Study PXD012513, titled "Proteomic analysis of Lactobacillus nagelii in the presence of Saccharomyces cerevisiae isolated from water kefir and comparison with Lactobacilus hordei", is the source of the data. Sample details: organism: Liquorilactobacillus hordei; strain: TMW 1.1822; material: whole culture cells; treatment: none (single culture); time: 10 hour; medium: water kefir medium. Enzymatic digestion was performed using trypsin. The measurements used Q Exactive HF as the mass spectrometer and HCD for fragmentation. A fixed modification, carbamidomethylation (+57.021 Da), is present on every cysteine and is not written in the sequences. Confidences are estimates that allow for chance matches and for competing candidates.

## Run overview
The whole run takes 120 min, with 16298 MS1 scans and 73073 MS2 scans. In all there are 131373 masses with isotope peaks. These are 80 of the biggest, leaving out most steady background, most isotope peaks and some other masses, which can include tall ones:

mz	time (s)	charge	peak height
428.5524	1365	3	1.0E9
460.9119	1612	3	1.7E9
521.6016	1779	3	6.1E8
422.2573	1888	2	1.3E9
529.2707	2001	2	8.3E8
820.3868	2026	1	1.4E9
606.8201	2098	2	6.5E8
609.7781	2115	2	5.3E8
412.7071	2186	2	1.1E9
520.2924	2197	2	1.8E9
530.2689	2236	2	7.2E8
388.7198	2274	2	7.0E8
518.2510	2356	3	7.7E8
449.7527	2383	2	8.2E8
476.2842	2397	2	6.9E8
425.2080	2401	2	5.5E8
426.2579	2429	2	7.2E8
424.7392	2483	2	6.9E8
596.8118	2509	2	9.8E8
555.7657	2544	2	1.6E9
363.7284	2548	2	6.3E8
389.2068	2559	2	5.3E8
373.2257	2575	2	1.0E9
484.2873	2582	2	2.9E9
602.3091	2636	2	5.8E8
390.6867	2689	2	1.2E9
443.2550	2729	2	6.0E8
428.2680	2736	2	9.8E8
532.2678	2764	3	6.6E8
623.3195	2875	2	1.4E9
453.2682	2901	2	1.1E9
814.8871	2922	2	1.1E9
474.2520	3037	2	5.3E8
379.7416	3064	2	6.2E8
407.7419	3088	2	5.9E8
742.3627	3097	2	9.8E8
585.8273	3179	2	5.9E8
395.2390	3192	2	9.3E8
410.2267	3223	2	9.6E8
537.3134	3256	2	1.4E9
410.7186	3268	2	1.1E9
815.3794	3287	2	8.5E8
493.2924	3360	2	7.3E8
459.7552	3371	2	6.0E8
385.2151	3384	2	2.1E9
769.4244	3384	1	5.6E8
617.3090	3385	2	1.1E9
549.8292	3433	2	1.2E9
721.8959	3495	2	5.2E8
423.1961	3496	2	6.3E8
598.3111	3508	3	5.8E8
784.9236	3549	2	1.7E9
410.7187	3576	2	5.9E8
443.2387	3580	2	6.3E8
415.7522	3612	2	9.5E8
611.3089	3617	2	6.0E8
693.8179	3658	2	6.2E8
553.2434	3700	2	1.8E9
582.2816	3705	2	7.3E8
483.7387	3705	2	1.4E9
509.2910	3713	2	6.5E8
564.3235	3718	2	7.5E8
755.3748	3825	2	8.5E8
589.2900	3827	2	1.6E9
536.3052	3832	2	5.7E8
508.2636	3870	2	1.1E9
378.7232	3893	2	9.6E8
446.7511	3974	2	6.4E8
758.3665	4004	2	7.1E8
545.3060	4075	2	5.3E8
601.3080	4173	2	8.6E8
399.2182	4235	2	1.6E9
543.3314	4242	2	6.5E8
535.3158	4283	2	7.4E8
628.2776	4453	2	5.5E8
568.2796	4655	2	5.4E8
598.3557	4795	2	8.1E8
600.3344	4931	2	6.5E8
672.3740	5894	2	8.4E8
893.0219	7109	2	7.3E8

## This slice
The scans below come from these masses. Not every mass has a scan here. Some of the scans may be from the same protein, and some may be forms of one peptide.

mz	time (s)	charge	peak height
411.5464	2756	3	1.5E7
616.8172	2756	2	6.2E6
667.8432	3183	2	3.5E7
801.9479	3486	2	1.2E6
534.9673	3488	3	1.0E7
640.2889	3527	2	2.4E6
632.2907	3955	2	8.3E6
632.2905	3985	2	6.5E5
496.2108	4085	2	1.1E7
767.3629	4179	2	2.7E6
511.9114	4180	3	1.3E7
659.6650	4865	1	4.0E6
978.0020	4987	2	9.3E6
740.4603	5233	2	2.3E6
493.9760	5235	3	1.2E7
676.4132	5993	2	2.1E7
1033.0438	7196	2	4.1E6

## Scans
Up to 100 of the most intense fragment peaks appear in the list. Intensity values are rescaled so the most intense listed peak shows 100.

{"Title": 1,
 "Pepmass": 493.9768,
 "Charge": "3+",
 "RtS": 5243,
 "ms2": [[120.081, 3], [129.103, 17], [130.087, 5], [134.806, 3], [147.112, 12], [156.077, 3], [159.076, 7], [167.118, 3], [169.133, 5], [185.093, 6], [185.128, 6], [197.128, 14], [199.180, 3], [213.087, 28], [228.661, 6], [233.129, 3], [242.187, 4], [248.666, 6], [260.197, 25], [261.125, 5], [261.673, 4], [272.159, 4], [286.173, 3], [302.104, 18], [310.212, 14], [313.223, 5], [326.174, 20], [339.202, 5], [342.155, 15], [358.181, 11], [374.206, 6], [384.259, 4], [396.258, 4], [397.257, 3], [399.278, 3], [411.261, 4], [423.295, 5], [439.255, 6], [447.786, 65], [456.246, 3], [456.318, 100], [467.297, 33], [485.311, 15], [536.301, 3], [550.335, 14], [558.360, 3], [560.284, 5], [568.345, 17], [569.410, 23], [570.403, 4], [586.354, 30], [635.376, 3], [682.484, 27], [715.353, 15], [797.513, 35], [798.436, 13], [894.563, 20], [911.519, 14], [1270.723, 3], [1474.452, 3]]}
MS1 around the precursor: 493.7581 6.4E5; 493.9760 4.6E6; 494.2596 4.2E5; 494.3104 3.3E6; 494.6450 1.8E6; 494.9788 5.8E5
Candidates, best first: {"KALATTPDLLPVLK": "secure"}
Source protein: DhaL domain-containing protein (BSQ49_07610, A0A3S6QSD2, Liquorilactobacillus hordei)
Fragment matches: 129.103 (y(1)-H2O), 130.087 (y(1)-NH3), 147.112 (y(1)), 169.133 (int. PV-CO), 185.093 (int. PD-CO), 185.128 (int. AL), 197.128 (int. PV), 213.087 (int. PD), 228.661 (y(4)²⁺), 242.187 (y(2)-H2O), 260.197 (y(2)), 286.173 (int. LAT), 310.212 (int. LPV), 313.223 (b(3)), 384.259 (b(4)), 423.295 (int. LLPV), 439.255 (int. PDLL), 447.786 (y(8)²⁺), 456.318 (y(4)), 467.297 (b(5)-H2O), 485.311 (b(5)), 558.360 (a(6)), 568.345 (b(6)-H2O), 586.354 (b(6)), 635.376 (int. PDLLPV), 682.484 (y(6)), 797.513 (y(7)), 798.436 (b(8)), 894.563 (y(8)), 911.519 (b(9))

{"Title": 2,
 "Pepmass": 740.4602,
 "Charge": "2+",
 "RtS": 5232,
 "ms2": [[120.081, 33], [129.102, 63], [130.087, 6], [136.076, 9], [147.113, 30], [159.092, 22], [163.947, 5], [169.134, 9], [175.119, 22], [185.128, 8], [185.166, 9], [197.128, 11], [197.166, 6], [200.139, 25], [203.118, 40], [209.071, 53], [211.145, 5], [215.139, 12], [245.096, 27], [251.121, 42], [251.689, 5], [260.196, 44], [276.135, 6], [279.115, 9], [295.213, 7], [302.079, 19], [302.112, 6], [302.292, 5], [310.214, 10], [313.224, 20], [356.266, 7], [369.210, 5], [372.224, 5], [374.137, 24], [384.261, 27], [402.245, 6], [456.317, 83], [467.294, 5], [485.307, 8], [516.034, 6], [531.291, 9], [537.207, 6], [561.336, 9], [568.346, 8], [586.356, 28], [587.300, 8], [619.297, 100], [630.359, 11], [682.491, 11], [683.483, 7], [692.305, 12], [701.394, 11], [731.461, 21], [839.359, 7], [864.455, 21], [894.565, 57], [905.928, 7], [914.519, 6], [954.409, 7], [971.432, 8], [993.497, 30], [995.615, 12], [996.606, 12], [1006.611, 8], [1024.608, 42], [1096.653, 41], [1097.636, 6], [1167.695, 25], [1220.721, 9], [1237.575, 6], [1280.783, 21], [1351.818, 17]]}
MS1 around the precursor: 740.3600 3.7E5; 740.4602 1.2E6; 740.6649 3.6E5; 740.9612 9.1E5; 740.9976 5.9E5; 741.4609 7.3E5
Same neutral mass as scan 1, in a different charge state and at about the same time. The peaks in common include scan 1's b(4), b(5), b(6), y(1), y(2), y(4), y(6) and y(8).
Candidates, best first: {"KALATTPDLLPVLK": "secure"}
Source protein: DhaL domain-containing protein (BSQ49_07610, A0A3S6QSD2, Liquorilactobacillus hordei)
Fragment matches: 129.102 (y(1)-H2O), 130.087 (y(1)-NH3), 147.113 (y(1)), 169.134 (int. PV-CO), 185.128 (int. AL), 197.128 (int. PV), 200.139 (b(2)), 211.145 (int. LP), 260.196 (y(2)), 295.213 (b(3)-H2O), 310.214 (int. LPV), 313.224 (b(3)), 356.266 (a(4)), 384.261 (b(4)), 456.317 (y(4)), 467.294 (b(5)-H2O), 485.307 (b(5)), 561.336 (b(11)²⁺), 568.346 (b(6)-H2O), 586.356 (b(6)), 682.491 (y(6)), 731.461 (prec-H2O²⁺), 894.565 (y(8)), 995.615 (y(9)), 996.606 (a(10)), 1024.608 (b(10)), 1096.653 (y(10)), 1167.695 (y(11)), 1220.721 (b(12)), 1280.783 (y(12)), 1351.818 (y(13))
Probable second peptide in the scan: ELPM[Oxidation]EYAVELNR, charge 2, m/z 740.36; its peaks: 175.119 (y(1)), 402.245 (y(3)), 531.291 (y(4)), 630.359 (y(5)), 701.394 (y(6)), 864.455 (y(7)), 993.497 (y(8))

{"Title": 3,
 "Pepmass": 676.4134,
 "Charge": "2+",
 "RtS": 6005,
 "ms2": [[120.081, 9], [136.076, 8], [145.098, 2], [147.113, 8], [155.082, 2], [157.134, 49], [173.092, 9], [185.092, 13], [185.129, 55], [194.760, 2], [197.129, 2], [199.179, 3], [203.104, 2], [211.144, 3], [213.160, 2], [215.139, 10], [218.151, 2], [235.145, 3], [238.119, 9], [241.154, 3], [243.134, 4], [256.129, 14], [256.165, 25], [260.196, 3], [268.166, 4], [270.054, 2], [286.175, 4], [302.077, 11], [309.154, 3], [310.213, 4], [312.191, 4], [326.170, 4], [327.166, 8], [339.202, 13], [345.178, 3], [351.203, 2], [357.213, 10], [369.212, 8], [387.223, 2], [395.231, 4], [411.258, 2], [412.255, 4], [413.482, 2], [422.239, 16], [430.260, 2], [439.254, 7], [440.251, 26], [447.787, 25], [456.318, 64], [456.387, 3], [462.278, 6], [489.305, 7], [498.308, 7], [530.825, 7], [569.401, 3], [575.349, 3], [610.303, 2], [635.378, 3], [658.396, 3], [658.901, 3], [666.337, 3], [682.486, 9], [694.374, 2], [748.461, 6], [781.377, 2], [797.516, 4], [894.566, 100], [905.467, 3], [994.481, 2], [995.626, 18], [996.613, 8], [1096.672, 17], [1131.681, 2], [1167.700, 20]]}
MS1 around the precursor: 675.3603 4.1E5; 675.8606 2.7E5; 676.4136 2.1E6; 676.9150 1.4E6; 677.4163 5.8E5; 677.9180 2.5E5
Compared with scan 2, this peptide measures about 128.09 Da lighter. Recurring here: that scan's y(1), y(2), y(4), y(6), y(8) and y(11). Shifted by that mass: scan 2's b(3) to 185.129 (b(2) here), b(4) to 256.165 (b(3) here), b(5) to 357.213 (b(4) here).
Candidates, best first: {"ALATTPDLLPVLK": "secure"}
Source protein: DhaL domain-containing protein (BSQ49_07610, A0A3S6QSD2, Liquorilactobacillus hordei)
Fragment matches: 145.098 (int. AT-CO), 147.113 (y(1)), 155.082 (int. AT-H2O), 157.134 (a(2)), 173.092 (int. AT), 185.092 (int. TT-H2O), 185.129 (b(2)), 197.129 (int. PV), 203.104 (int. TT), 211.144 (int. LP), 213.160 (int. VL), 256.165 (b(3)), 260.196 (y(2)), 268.166 (int. LAT-H2O), 286.175 (int. LAT), 310.213 (int. LPV), 326.170 (int. PDL), 339.202 (b(4)-H2O), 357.213 (b(4)), 387.223 (int. LATT), 439.254 (int. PDLL), 440.251 (b(5)-H2O), 447.787 (y(8)²⁺), 456.318 (y(4)), 489.305 (y(9)-H2O²⁺), 498.308 (y(9)²⁺), 569.401 (y(5)), 575.349 (y(11)-H2O²⁺), 635.378 (int. PDLLPV), 682.486 (y(6)), 797.516 (y(7)), 894.566 (y(8)), 1167.700 (y(11))

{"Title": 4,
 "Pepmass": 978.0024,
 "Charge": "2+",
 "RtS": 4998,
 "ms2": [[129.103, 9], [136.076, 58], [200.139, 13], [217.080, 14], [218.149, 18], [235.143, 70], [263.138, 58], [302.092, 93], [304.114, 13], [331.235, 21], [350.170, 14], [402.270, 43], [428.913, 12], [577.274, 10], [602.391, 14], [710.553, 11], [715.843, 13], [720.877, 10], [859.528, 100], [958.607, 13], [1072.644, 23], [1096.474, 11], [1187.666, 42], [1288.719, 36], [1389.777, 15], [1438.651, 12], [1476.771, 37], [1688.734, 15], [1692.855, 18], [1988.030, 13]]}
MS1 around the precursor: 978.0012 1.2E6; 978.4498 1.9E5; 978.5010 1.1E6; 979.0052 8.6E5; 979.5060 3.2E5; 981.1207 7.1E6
Candidates, best first: {"YVSESTTDNVGSLTVALAK": "secure"}
Source protein: DhaL domain-containing protein (BSQ49_07610, A0A3S6QSD2, Liquorilactobacillus hordei)
Fragment matches: 129.103 (y(1)-H2O), 136.076 (Imm-Y), 200.139 (y(2)-H2O), 217.080 (int. SE), 218.149 (y(2)), 235.143 (a(2)), 263.138 (b(2)), 304.114 (int. SES), 331.235 (y(3)), 350.170 (b(3)), 402.270 (y(4)), 602.391 (y(6)), 859.528 (y(9)), 958.607 (y(10)), 1072.644 (y(11)), 1096.474 (b(10)), 1187.666 (y(12)), 1288.719 (y(13)), 1389.777 (y(14)), 1476.771 (y(15)), 1692.855 (y(17))

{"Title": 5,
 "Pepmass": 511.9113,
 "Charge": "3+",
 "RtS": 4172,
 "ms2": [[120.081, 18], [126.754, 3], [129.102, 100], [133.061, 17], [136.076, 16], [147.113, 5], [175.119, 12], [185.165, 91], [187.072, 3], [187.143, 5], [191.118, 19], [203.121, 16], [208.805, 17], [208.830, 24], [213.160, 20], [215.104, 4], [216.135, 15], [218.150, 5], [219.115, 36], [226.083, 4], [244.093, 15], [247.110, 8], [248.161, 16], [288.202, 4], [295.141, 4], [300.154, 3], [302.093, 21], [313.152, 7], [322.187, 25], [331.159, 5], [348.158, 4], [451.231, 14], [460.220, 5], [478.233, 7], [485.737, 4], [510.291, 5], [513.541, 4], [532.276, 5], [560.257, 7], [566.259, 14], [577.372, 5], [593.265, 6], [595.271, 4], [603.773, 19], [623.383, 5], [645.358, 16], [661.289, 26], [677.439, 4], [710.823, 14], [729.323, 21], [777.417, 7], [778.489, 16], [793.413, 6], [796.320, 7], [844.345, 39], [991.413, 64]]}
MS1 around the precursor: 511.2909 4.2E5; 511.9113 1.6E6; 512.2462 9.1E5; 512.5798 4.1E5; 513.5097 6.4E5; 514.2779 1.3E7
Candidates, best first: {"LVDSKFDYDEFR": "secure"}
Source protein: DhaL domain-containing protein (BSQ49_07610, A0A3S6QSD2, Liquorilactobacillus hordei)
Fragment matches: 120.081 (Imm-F), 136.076 (Imm-Y), 175.119 (y(1)), 185.165 (a(2)), 213.160 (b(2)), 215.104 (int. VD), 216.135 (int. SK), 313.152 (int. DSK-H2O), 322.187 (y(2)), 331.159 (int. DSK), 451.231 (y(3)), 478.233 (int. DSKF), 560.257 (y(8)²⁺), 566.259 (y(4)), 603.773 (y(9)²⁺), 661.289 (y(10)²⁺), 710.823 (y(11)²⁺), 729.323 (y(5)), 844.345 (y(6)), 991.413 (y(7))

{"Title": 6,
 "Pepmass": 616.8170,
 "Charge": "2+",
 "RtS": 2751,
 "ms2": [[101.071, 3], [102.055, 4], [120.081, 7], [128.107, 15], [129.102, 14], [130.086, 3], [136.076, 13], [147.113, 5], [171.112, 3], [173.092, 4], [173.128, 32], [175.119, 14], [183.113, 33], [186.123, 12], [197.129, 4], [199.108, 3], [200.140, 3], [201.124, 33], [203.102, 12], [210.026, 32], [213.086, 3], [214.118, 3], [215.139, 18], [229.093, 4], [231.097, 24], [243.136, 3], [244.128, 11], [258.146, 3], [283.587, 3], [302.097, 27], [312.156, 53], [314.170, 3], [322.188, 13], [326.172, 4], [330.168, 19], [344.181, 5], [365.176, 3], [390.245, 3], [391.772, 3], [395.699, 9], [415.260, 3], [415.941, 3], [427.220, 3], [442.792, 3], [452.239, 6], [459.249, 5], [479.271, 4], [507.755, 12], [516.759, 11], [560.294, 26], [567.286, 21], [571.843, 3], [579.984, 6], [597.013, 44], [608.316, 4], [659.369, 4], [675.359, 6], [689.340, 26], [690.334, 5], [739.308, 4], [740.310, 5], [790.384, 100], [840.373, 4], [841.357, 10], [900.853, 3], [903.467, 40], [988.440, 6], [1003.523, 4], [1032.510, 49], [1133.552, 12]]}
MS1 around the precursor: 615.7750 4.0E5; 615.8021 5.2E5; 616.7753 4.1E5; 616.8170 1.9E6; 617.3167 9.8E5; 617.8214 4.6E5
Candidates, best first: {"VTEITETHFR": "secure"}
Source protein: DhaL domain-containing protein (BSQ49_07610, A0A3S6QSD2, Liquorilactobacillus hordei)
Fragment matches: 102.055 (Imm-E), 120.081 (Imm-F), 173.128 (a(2)), 175.119 (y(1)), 183.113 (b(2)-H2O), 197.129 (int. IT-H2O), 201.124 (b(2)), 203.102 (int. TE-CO), 213.086 (int. TE-H2O), 215.139 (int. IT), 231.097 (int. TE), 243.136 (int. EI), 312.156 (b(3)-H2O), 322.188 (y(2)), 326.172 (int. TEI-H2O), 330.168 (b(3)), 344.181 (int. TEI), 395.699 (y(6)²⁺), 452.239 (y(7)²⁺), 459.249 (y(3)), 507.755 (y(8)-H2O²⁺), 516.759 (y(8)²⁺), 560.294 (y(4)), 567.286 (y(9)²⁺), 689.340 (y(5)), 790.384 (y(6)), 903.467 (y(7)), 1032.510 (y(8)), 1133.552 (y(9))

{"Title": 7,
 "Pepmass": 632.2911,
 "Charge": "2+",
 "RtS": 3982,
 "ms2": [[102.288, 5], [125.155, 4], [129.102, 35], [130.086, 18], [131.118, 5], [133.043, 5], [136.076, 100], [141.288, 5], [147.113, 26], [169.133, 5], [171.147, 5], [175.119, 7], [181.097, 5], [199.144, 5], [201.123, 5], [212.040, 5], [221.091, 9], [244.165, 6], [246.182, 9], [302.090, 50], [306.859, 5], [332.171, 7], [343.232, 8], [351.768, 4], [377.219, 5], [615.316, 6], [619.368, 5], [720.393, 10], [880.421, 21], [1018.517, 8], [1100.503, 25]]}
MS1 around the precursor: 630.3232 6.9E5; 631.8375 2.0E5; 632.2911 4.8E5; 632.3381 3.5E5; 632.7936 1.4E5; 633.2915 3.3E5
Candidates, best first: {"YGYCTEIMVK": "secure"}
Source protein: DhaL domain-containing protein (BSQ49_07610, A0A3S6QSD2, Liquorilactobacillus hordei)
Fragment matches: 129.102 (y(1)-H2O), 130.086 (y(1)-NH3), 133.043 (Imm-C(cam)), 136.076 (Imm-Y), 147.113 (y(1)), 221.091 (b(2)), 246.182 (y(2)), 377.219 (y(3)), 720.393 (y(6)), 880.421 (y(7)), 1100.503 (y(9))

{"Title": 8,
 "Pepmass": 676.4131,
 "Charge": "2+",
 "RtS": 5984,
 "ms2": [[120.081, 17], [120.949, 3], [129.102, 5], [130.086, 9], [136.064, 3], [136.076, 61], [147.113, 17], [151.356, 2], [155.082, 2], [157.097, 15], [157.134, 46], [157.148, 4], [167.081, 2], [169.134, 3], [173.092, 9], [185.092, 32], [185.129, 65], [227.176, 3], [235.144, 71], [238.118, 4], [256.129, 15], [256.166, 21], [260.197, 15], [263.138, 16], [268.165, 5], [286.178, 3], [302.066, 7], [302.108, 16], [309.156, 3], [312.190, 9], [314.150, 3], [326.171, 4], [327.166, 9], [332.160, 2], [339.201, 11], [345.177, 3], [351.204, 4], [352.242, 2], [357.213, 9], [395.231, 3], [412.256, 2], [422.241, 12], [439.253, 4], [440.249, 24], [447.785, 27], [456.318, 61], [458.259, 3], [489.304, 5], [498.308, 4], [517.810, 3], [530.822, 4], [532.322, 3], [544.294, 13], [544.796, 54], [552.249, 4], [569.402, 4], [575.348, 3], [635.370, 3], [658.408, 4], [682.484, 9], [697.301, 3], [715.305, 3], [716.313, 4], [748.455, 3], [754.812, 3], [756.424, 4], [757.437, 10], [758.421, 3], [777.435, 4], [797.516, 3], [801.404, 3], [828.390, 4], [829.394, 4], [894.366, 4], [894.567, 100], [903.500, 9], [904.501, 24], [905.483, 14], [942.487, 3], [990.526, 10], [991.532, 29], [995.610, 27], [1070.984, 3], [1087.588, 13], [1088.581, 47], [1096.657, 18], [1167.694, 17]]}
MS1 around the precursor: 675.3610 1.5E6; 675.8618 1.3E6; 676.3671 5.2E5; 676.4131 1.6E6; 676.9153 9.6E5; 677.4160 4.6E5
The same precursor as scan 3 and at about the same time. Recurring here: scan 3's y(4), y(5), y(6), y(7), y(8), y(8)²⁺, y(9)²⁺ and y(11).
Candidates, best first: {"ALATTPDLLPVLK": "secure"}
Source protein: DhaL domain-containing protein (BSQ49_07610, A0A3S6QSD2, Liquorilactobacillus hordei)
Fragment matches: 129.102 (y(1)-H2O), 130.086 (y(1)-NH3), 147.113 (y(1)), 155.082 (int. AT-H2O), 157.134 (a(2)), 173.092 (int. AT), 185.129 (b(2)), 227.176 (int. LL), 256.166 (b(3)), 260.197 (y(2)), 326.171 (int. PDL), 339.201 (b(4)-H2O), 357.213 (b(4)), 439.253 (int. PDLL), 440.249 (b(5)-H2O), 447.785 (y(8)²⁺), 456.318 (y(4)), 458.259 (b(5)), 489.304 (y(9)-H2O²⁺), 498.308 (y(9)²⁺), 569.402 (y(5)), 575.348 (y(11)-H2O²⁺), 682.484 (y(6)), 797.516 (y(7)), 894.567 (y(8)), 995.610 (y(9)), 1096.657 (y(10)), 1167.694 (y(11))

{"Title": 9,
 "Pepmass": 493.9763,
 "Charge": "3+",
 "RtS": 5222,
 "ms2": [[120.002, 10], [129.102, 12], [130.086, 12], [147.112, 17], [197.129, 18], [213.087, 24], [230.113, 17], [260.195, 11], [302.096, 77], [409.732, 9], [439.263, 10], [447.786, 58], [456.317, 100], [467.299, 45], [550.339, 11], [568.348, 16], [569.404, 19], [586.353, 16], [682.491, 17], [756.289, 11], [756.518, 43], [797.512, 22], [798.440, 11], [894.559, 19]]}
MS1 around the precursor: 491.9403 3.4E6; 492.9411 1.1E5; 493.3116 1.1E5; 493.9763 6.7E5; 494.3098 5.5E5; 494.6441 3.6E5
Same neutral mass as scan 2, at another charge and at about the same time. The peaks in common include scan 2's b(6), y(1), y(2), y(4), y(6) and y(8).
Candidates, best first: {"KALATTPDLLPVLK": "secure"}
Source protein: DhaL domain-containing protein (BSQ49_07610, A0A3S6QSD2, Liquorilactobacillus hordei)
Fragment matches: 129.102 (y(1)-H2O), 130.086 (y(1)-NH3), 147.112 (y(1)), 197.129 (int. PV), 213.087 (int. PD), 260.195 (y(2)), 447.786 (y(8)²⁺), 456.317 (y(4)), 467.299 (b(5)-H2O), 568.348 (b(6)-H2O), 569.404 (y(5)), 586.353 (b(6)), 682.491 (y(6)), 797.512 (y(7)), 798.440 (b(8)), 894.559 (y(8))

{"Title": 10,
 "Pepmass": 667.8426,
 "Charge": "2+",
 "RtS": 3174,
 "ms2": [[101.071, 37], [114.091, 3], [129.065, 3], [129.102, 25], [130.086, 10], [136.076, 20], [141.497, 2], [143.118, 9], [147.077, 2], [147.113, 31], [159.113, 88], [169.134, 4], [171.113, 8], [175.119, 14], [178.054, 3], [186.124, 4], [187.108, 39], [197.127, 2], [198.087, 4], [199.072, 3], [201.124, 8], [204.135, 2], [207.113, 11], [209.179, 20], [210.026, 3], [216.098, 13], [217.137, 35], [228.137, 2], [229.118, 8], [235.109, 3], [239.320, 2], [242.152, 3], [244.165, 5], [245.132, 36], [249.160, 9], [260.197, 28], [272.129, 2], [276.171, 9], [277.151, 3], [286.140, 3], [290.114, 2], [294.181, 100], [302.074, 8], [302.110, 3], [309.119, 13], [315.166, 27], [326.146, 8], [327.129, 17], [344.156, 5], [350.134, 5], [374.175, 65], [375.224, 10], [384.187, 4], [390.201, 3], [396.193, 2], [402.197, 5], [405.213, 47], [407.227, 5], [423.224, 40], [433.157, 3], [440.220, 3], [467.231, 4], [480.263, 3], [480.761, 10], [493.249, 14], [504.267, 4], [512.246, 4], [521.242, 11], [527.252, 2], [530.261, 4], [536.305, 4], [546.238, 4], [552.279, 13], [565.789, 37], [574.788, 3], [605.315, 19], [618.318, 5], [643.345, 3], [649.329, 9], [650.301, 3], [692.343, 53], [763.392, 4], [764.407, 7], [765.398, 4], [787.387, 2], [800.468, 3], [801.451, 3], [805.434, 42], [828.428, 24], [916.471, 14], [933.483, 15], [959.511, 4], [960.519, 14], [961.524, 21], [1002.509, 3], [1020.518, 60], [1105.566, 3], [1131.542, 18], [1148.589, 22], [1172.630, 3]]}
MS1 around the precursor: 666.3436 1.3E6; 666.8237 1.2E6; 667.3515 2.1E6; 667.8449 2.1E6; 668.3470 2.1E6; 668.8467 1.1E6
Candidates, best first: {"SVQSQLSTEDIK": "secure"}
Source protein: DhaL domain-containing protein (BSQ49_07610, A0A3S6QSD2, Liquorilactobacillus hordei)
Fragment matches: 101.071 (Imm-Q), 129.102 (y(1)-H2O), 130.086 (y(1)-NH3), 147.113 (y(1)), 159.113 (a(2)), 187.108 (b(2)), 260.197 (y(2)), 315.166 (b(3)), 326.146 (int. QSQ-H2O), 344.156 (int. QSQ), 375.224 (y(3)), 384.187 (b(4)-H2O), 402.197 (b(4)), 433.157 (int. STED), 504.267 (y(4)), 512.246 (b(5)-H2O), 530.261 (b(5)), 565.789 (y(10)-H2O²⁺), 574.788 (y(10)²⁺), 605.315 (y(5)), 643.345 (b(6)), 692.343 (y(6)), 805.434 (y(7)), 916.471 (y(8)-NH3), 933.483 (y(8)), 1002.509 (y(9)-H2O), 1020.518 (y(9)), 1131.542 (y(10)-NH3), 1148.589 (y(10))

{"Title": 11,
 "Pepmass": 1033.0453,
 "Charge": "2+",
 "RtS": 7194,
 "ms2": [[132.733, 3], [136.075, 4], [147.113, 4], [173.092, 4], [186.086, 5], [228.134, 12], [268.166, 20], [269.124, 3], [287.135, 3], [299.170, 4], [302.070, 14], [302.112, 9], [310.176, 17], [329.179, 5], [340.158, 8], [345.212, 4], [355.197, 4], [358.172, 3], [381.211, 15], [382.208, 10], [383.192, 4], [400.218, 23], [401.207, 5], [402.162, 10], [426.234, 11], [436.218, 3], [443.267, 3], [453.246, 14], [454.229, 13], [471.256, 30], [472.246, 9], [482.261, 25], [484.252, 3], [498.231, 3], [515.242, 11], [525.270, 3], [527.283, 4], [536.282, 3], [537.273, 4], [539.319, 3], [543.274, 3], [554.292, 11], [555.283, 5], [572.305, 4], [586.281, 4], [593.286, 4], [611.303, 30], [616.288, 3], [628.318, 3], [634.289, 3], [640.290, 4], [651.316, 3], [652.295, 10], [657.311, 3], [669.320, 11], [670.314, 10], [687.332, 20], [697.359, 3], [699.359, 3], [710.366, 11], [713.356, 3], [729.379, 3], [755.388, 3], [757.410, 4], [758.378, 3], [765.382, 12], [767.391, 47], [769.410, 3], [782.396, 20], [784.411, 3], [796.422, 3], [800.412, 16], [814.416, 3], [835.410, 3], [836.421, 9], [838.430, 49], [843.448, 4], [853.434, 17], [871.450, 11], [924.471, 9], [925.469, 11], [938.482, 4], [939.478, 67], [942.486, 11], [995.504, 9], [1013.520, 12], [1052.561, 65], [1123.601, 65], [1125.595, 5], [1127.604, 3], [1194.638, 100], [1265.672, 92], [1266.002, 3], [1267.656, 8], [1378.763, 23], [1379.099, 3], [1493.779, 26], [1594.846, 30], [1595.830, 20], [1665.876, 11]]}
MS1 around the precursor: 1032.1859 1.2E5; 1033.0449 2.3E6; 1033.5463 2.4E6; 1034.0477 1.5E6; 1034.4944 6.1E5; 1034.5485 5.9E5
Candidates, best first: {"ATLNATDLAAALTAGVETAYK": "secure"}
Source protein: DhaL domain-containing protein (BSQ49_07610, A0A3S6QSD2, Liquorilactobacillus hordei)
Fragment matches: 136.075 (Imm-Y), 147.113 (y(1)), 173.092 (b(2)), 186.086 (int. NA), 228.134 (int. LN), 268.166 (b(3)-H2O), 269.124 (int. NAT-H2O), 287.135 (int. NAT), 299.170 (int. LNA), 310.176 (y(2)), 329.179 (int. TLN), 381.211 (y(3)), 382.208 (b(4)-H2O), 383.192 (b(4)-NH3), 400.218 (b(4)), 402.162 (int. NATD), 453.246 (b(5)-H2O), 454.229 (b(5)-NH3), 471.256 (b(5)), 482.261 (y(4)), 554.292 (b(6)-H2O), 555.283 (b(6)-NH3), 572.305 (b(6)), 593.286 (y(5)-H2O), 611.303 (y(5)), 669.320 (b(7)-H2O), 687.332 (b(7)), 710.366 (y(6)), 767.391 (y(7)), 782.396 (b(8)-H2O), 800.412 (b(8)), 838.430 (y(8)), 853.434 (b(9)-H2O), 871.450 (b(9)), 924.471 (b(10)-H2O), 925.469 (b(10)-NH3), 938.482 (y(19)-NH3²⁺), 939.478 (y(9)), 942.486 (b(10)), 995.504 (b(11)-H2O), 1013.520 (b(11)), 1052.561 (y(10)), 1123.601 (y(11)), 1194.638 (y(12)), 1265.672 (y(13)), 1378.763 (y(14)), 1493.779 (y(15)), 1594.846 (y(16)), 1665.876 (y(17))

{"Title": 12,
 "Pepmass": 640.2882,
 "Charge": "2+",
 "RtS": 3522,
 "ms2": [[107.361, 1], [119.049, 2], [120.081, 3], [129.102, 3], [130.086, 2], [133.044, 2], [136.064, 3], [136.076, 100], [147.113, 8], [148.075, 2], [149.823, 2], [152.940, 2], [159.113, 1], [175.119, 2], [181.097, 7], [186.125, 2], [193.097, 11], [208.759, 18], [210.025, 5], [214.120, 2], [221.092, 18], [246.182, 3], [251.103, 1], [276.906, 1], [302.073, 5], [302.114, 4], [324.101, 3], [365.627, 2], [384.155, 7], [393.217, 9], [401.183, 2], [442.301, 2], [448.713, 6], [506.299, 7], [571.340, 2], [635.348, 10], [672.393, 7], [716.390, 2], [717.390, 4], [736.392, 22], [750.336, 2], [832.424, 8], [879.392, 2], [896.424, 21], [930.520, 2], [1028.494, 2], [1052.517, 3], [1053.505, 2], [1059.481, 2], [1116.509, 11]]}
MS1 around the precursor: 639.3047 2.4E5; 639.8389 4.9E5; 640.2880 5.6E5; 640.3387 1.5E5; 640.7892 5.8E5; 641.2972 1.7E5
Against scan 7, the neutral mass is about 15.99 Da heavier. Recurring here: that scan's b(2), y(1) and y(2). Moved by the same mass: that scan's y(3) to 393.217, y(6) to 736.392, y(7) to 896.424, y(9) to 1116.509.
Candidates, best first: {"YGYCTEIM[Oxidation]VK": "secure"}
Source protein: DhaL domain-containing protein (BSQ49_07610, A0A3S6QSD2, Liquorilactobacillus hordei)
Fragment matches: 129.102 (y(1)-H2O), 130.086 (y(1)-NH3), 133.044 (Imm-C(cam)), 136.076 (Imm-Y), 147.113 (y(1)), 193.097 (a(2)), 221.092 (b(2)), 246.182 (y(2)), 324.101 (int. YC), 384.155 (b(3)), 393.217 (y(3)), 442.301 (y(4)-CH4SO), 448.713 (y(7)²⁺), 506.299 (y(4)), 635.348 (y(5)), 672.393 (y(6)-CH4SO), 736.392 (y(6)), 832.424 (y(7)-CH4SO), 879.392 (y(7)-NH3), 896.424 (y(7)), 1059.481 (y(8)), 1116.509 (y(9))

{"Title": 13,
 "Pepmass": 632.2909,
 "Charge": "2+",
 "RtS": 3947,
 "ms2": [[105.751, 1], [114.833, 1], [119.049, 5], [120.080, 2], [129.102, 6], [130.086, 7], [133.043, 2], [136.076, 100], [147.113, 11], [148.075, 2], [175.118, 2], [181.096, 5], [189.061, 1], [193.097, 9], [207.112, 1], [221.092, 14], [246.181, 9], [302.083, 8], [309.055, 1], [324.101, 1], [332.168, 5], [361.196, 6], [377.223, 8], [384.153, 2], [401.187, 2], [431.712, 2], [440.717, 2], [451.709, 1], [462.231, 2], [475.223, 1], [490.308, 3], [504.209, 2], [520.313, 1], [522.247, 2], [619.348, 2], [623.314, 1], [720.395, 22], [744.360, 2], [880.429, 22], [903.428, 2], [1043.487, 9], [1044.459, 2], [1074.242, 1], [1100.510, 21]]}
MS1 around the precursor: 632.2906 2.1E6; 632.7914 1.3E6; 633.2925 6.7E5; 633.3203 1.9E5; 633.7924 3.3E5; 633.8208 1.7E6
Same precursor as scan 7. The peaks in common include scan 7's b(2), y(1), y(2), y(3), y(6), y(7) and y(9).
Candidates, best first: {"YGYCTEIMVK": "secure"}
Source protein: DhaL domain-containing protein (BSQ49_07610, A0A3S6QSD2, Liquorilactobacillus hordei)
Fragment matches: 129.102 (y(1)-H2O), 130.086 (y(1)-NH3), 133.043 (Imm-C(cam)), 136.076 (Imm-Y), 147.113 (y(1)), 193.097 (a(2)), 221.092 (b(2)), 246.181 (y(2)), 324.101 (int. YC), 377.223 (y(3)), 384.153 (b(3)), 431.712 (y(7)-H2O²⁺), 440.717 (y(7)²⁺), 475.223 (int. TEIM), 490.308 (y(4)), 504.209 (int. CTEI), 522.247 (y(8)²⁺), 619.348 (y(5)), 720.395 (y(6)), 880.429 (y(7)), 1043.487 (y(8)), 1100.510 (y(9))

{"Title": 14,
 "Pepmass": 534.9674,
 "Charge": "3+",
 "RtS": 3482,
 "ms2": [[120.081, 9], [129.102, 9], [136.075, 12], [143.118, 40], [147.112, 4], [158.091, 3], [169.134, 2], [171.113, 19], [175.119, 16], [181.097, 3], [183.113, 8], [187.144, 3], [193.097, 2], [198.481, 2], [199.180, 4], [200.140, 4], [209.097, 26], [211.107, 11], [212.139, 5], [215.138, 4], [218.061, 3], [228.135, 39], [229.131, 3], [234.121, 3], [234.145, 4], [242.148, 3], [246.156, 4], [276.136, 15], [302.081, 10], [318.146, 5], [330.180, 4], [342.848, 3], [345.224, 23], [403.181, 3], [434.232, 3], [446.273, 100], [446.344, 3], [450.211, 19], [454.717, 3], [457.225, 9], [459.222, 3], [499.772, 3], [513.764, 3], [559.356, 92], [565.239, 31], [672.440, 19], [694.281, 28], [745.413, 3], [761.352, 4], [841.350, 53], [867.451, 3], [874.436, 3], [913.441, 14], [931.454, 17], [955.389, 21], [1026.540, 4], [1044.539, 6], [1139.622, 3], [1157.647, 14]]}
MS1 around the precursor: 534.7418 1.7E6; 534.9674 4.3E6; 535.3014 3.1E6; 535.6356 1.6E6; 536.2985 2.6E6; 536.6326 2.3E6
Candidates, best first: {"AVM[Oxidation]KPTEGTILTVAR": "secure"}
Source protein: DhaL domain-containing protein (BSQ49_07610, A0A3S6QSD2, Liquorilactobacillus hordei)
Fragment matches: 143.118 (a(2)), 158.091 (y(1)-NH3), 171.113 (b(2)), 175.119 (y(1)), 187.144 (int. TI-CO), 215.138 (int. TI), 229.131 (y(2)-NH3), 246.156 (y(2)), 276.136 (int. M[Oxidation]K), 318.146 (b(3)), 345.224 (y(3)), 446.273 (y(4)), 457.225 (b(9)-H2O²⁺), 513.764 (b(10)-H2O²⁺), 559.356 (y(5)), 672.440 (y(6)), 867.451 (b(9)-CH4SO), 913.441 (b(9)-H2O), 931.454 (b(9)), 1044.539 (b(10)), 1139.622 (b(11)-H2O), 1157.647 (y(11))

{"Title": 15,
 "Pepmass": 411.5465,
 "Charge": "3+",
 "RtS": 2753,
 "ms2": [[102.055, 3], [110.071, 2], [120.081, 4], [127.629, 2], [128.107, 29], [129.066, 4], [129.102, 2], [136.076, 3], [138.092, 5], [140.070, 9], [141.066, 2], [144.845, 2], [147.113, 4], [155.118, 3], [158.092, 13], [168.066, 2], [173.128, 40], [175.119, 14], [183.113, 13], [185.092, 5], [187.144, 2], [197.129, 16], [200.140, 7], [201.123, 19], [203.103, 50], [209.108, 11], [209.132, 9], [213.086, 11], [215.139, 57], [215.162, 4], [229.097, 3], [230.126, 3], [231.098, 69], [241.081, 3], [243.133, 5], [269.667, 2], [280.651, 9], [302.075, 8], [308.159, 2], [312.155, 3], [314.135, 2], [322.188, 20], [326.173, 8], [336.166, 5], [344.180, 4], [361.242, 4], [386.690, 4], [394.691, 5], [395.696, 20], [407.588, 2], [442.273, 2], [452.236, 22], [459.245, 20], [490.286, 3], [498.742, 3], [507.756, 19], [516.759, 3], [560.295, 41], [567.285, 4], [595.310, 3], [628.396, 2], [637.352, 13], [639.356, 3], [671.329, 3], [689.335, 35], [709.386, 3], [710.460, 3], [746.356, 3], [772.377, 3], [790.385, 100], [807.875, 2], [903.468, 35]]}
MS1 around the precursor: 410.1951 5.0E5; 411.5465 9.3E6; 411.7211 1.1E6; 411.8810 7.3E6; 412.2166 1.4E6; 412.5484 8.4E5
The same neutral mass as scan 6, in a different charge state and at about the same time. Recurring here: scan 6's y(4), y(5), y(6), y(6)²⁺, y(7), y(7)²⁺, y(8)²⁺ and y(9)²⁺.
Candidates, best first: {"VTEITETHFR": "secure"}
Source protein: DhaL domain-containing protein (BSQ49_07610, A0A3S6QSD2, Liquorilactobacillus hordei)
Fragment matches: 102.055 (Imm-E), 110.071 (Imm-H), 120.081 (Imm-F), 158.092 (y(1)-NH3), 173.128 (a(2)), 175.119 (y(1)), 183.113 (b(2)-H2O), 187.144 (int. IT-CO), 197.129 (int. IT-H2O), 201.123 (b(2)), 203.103 (int. TE-CO), 213.086 (int. TE-H2O), 215.139 (int. IT), 230.126 (y(3)²⁺), 231.098 (int. TE), 243.133 (int. EI), 280.651 (y(4)²⁺), 312.155 (b(3)-H2O), 322.188 (y(2)), 326.173 (int. TEI-H2O), 336.166 (y(5)-H2O²⁺), 344.180 (int. TEI), 386.690 (y(6)-H2O²⁺), 395.696 (y(6)²⁺), 452.236 (y(7)²⁺), 459.245 (y(3)), 507.756 (y(8)-H2O²⁺), 516.759 (y(8)²⁺), 560.295 (y(4)), 567.285 (y(9)²⁺), 671.329 (y(5)-H2O), 689.335 (y(5)), 772.377 (y(6)-H2O), 790.385 (y(6)), 903.468 (y(7))

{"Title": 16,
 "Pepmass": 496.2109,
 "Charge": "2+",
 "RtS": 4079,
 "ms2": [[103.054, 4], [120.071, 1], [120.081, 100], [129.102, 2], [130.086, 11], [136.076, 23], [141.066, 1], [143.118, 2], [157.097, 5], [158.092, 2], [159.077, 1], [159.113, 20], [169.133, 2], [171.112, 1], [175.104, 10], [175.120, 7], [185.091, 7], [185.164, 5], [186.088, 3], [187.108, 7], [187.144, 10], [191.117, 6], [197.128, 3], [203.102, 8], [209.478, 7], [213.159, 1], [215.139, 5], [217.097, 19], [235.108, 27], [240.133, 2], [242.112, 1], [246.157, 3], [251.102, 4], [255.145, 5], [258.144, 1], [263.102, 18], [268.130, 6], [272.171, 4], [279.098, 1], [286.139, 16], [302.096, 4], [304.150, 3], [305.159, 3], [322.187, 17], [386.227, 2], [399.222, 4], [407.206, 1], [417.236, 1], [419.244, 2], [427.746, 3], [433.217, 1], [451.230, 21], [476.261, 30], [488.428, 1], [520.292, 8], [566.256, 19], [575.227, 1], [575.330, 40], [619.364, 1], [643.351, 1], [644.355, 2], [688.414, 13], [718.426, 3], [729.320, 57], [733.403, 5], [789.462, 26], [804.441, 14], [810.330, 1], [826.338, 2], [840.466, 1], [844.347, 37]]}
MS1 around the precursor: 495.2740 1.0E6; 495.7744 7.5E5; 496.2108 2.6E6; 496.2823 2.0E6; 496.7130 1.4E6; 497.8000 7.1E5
Relative to scan 5, the neutral mass is about 542.30 Da lighter. The peaks in common include scan 5's y(1), y(2), y(3), y(4), y(5) and y(6).
Candidates, best first: {"FDYDEFR": "secure"}
Source protein: DhaL domain-containing protein (BSQ49_07610, A0A3S6QSD2, Liquorilactobacillus hordei)
Fragment matches: 120.081 (Imm-F), 136.076 (Imm-Y), 158.092 (y(1)-NH3), 175.120 (y(1)), 235.108 (a(2)), 251.102 (int. DY-CO), 263.102 (b(2)), 279.098 (int. DY), 305.159 (y(2)-NH3), 322.187 (y(2)), 433.217 (y(3)-H2O), 451.230 (y(3)), 566.256 (y(4)), 729.320 (y(5)), 826.338 (y(6)-H2O), 844.347 (y(6))
Probable second peptide in the scan: TTTIVGFPR, charge 2, m/z 496.28; its peaks: 203.102 (b(2)), 272.171 (y(2)), 304.150 (b(3)), 417.236 (b(4)), 476.261 (y(4)), 575.330 (y(5)), 688.414 (y(6)), 789.462 (y(7))

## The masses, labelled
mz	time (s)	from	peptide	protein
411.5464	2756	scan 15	VTEITETHFR	DhaL domain-containing protein (A0A3S6QSD2)
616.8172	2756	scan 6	VTEITETHFR	DhaL domain-containing protein (A0A3S6QSD2)
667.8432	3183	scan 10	SVQSQLSTEDIK	DhaL domain-containing protein (A0A3S6QSD2)
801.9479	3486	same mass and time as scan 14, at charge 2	AVM[Oxidation]KPTEGTILTVAR	DhaL domain-containing protein (A0A3S6QSD2)
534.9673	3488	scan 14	AVM[Oxidation]KPTEGTILTVAR	DhaL domain-containing protein (A0A3S6QSD2)
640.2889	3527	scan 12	YGYCTEIM[Oxidation]VK	DhaL domain-containing protein (A0A3S6QSD2)
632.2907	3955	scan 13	YGYCTEIMVK	DhaL domain-containing protein (A0A3S6QSD2)
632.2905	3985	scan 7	YGYCTEIMVK	DhaL domain-containing protein (A0A3S6QSD2)
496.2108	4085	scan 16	FDYDEFR	DhaL domain-containing protein (A0A3S6QSD2)
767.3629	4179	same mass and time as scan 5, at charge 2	LVDSKFDYDEFR	DhaL domain-containing protein (A0A3S6QSD2)
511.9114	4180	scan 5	LVDSKFDYDEFR	DhaL domain-containing protein (A0A3S6QSD2)
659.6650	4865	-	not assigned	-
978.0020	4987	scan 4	YVSESTTDNVGSLTVALAK	DhaL domain-containing protein (A0A3S6QSD2)
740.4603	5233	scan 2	KALATTPDLLPVLK	DhaL domain-containing protein (A0A3S6QSD2)
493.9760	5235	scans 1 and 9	KALATTPDLLPVLK	DhaL domain-containing protein (A0A3S6QSD2)
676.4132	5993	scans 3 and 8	ALATTPDLLPVLK	DhaL domain-containing protein (A0A3S6QSD2)
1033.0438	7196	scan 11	ATLNATDLAAALTAGVETAYK	DhaL domain-containing protein (A0A3S6QSD2)

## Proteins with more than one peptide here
- Scans 1, 2, 3, 4, 5, 6, 7, 8, 9, 10, 11, 12, 13, 14, 15 and 16: 10 peptides of DhaL domain-containing protein (BSQ49_07610, A0A3S6QSD2, Liquorilactobacillus hordei). These scans cover residues 3-12, 56-74, 103-138, 167-180, 232-253 and 259-270 of its 563 residues.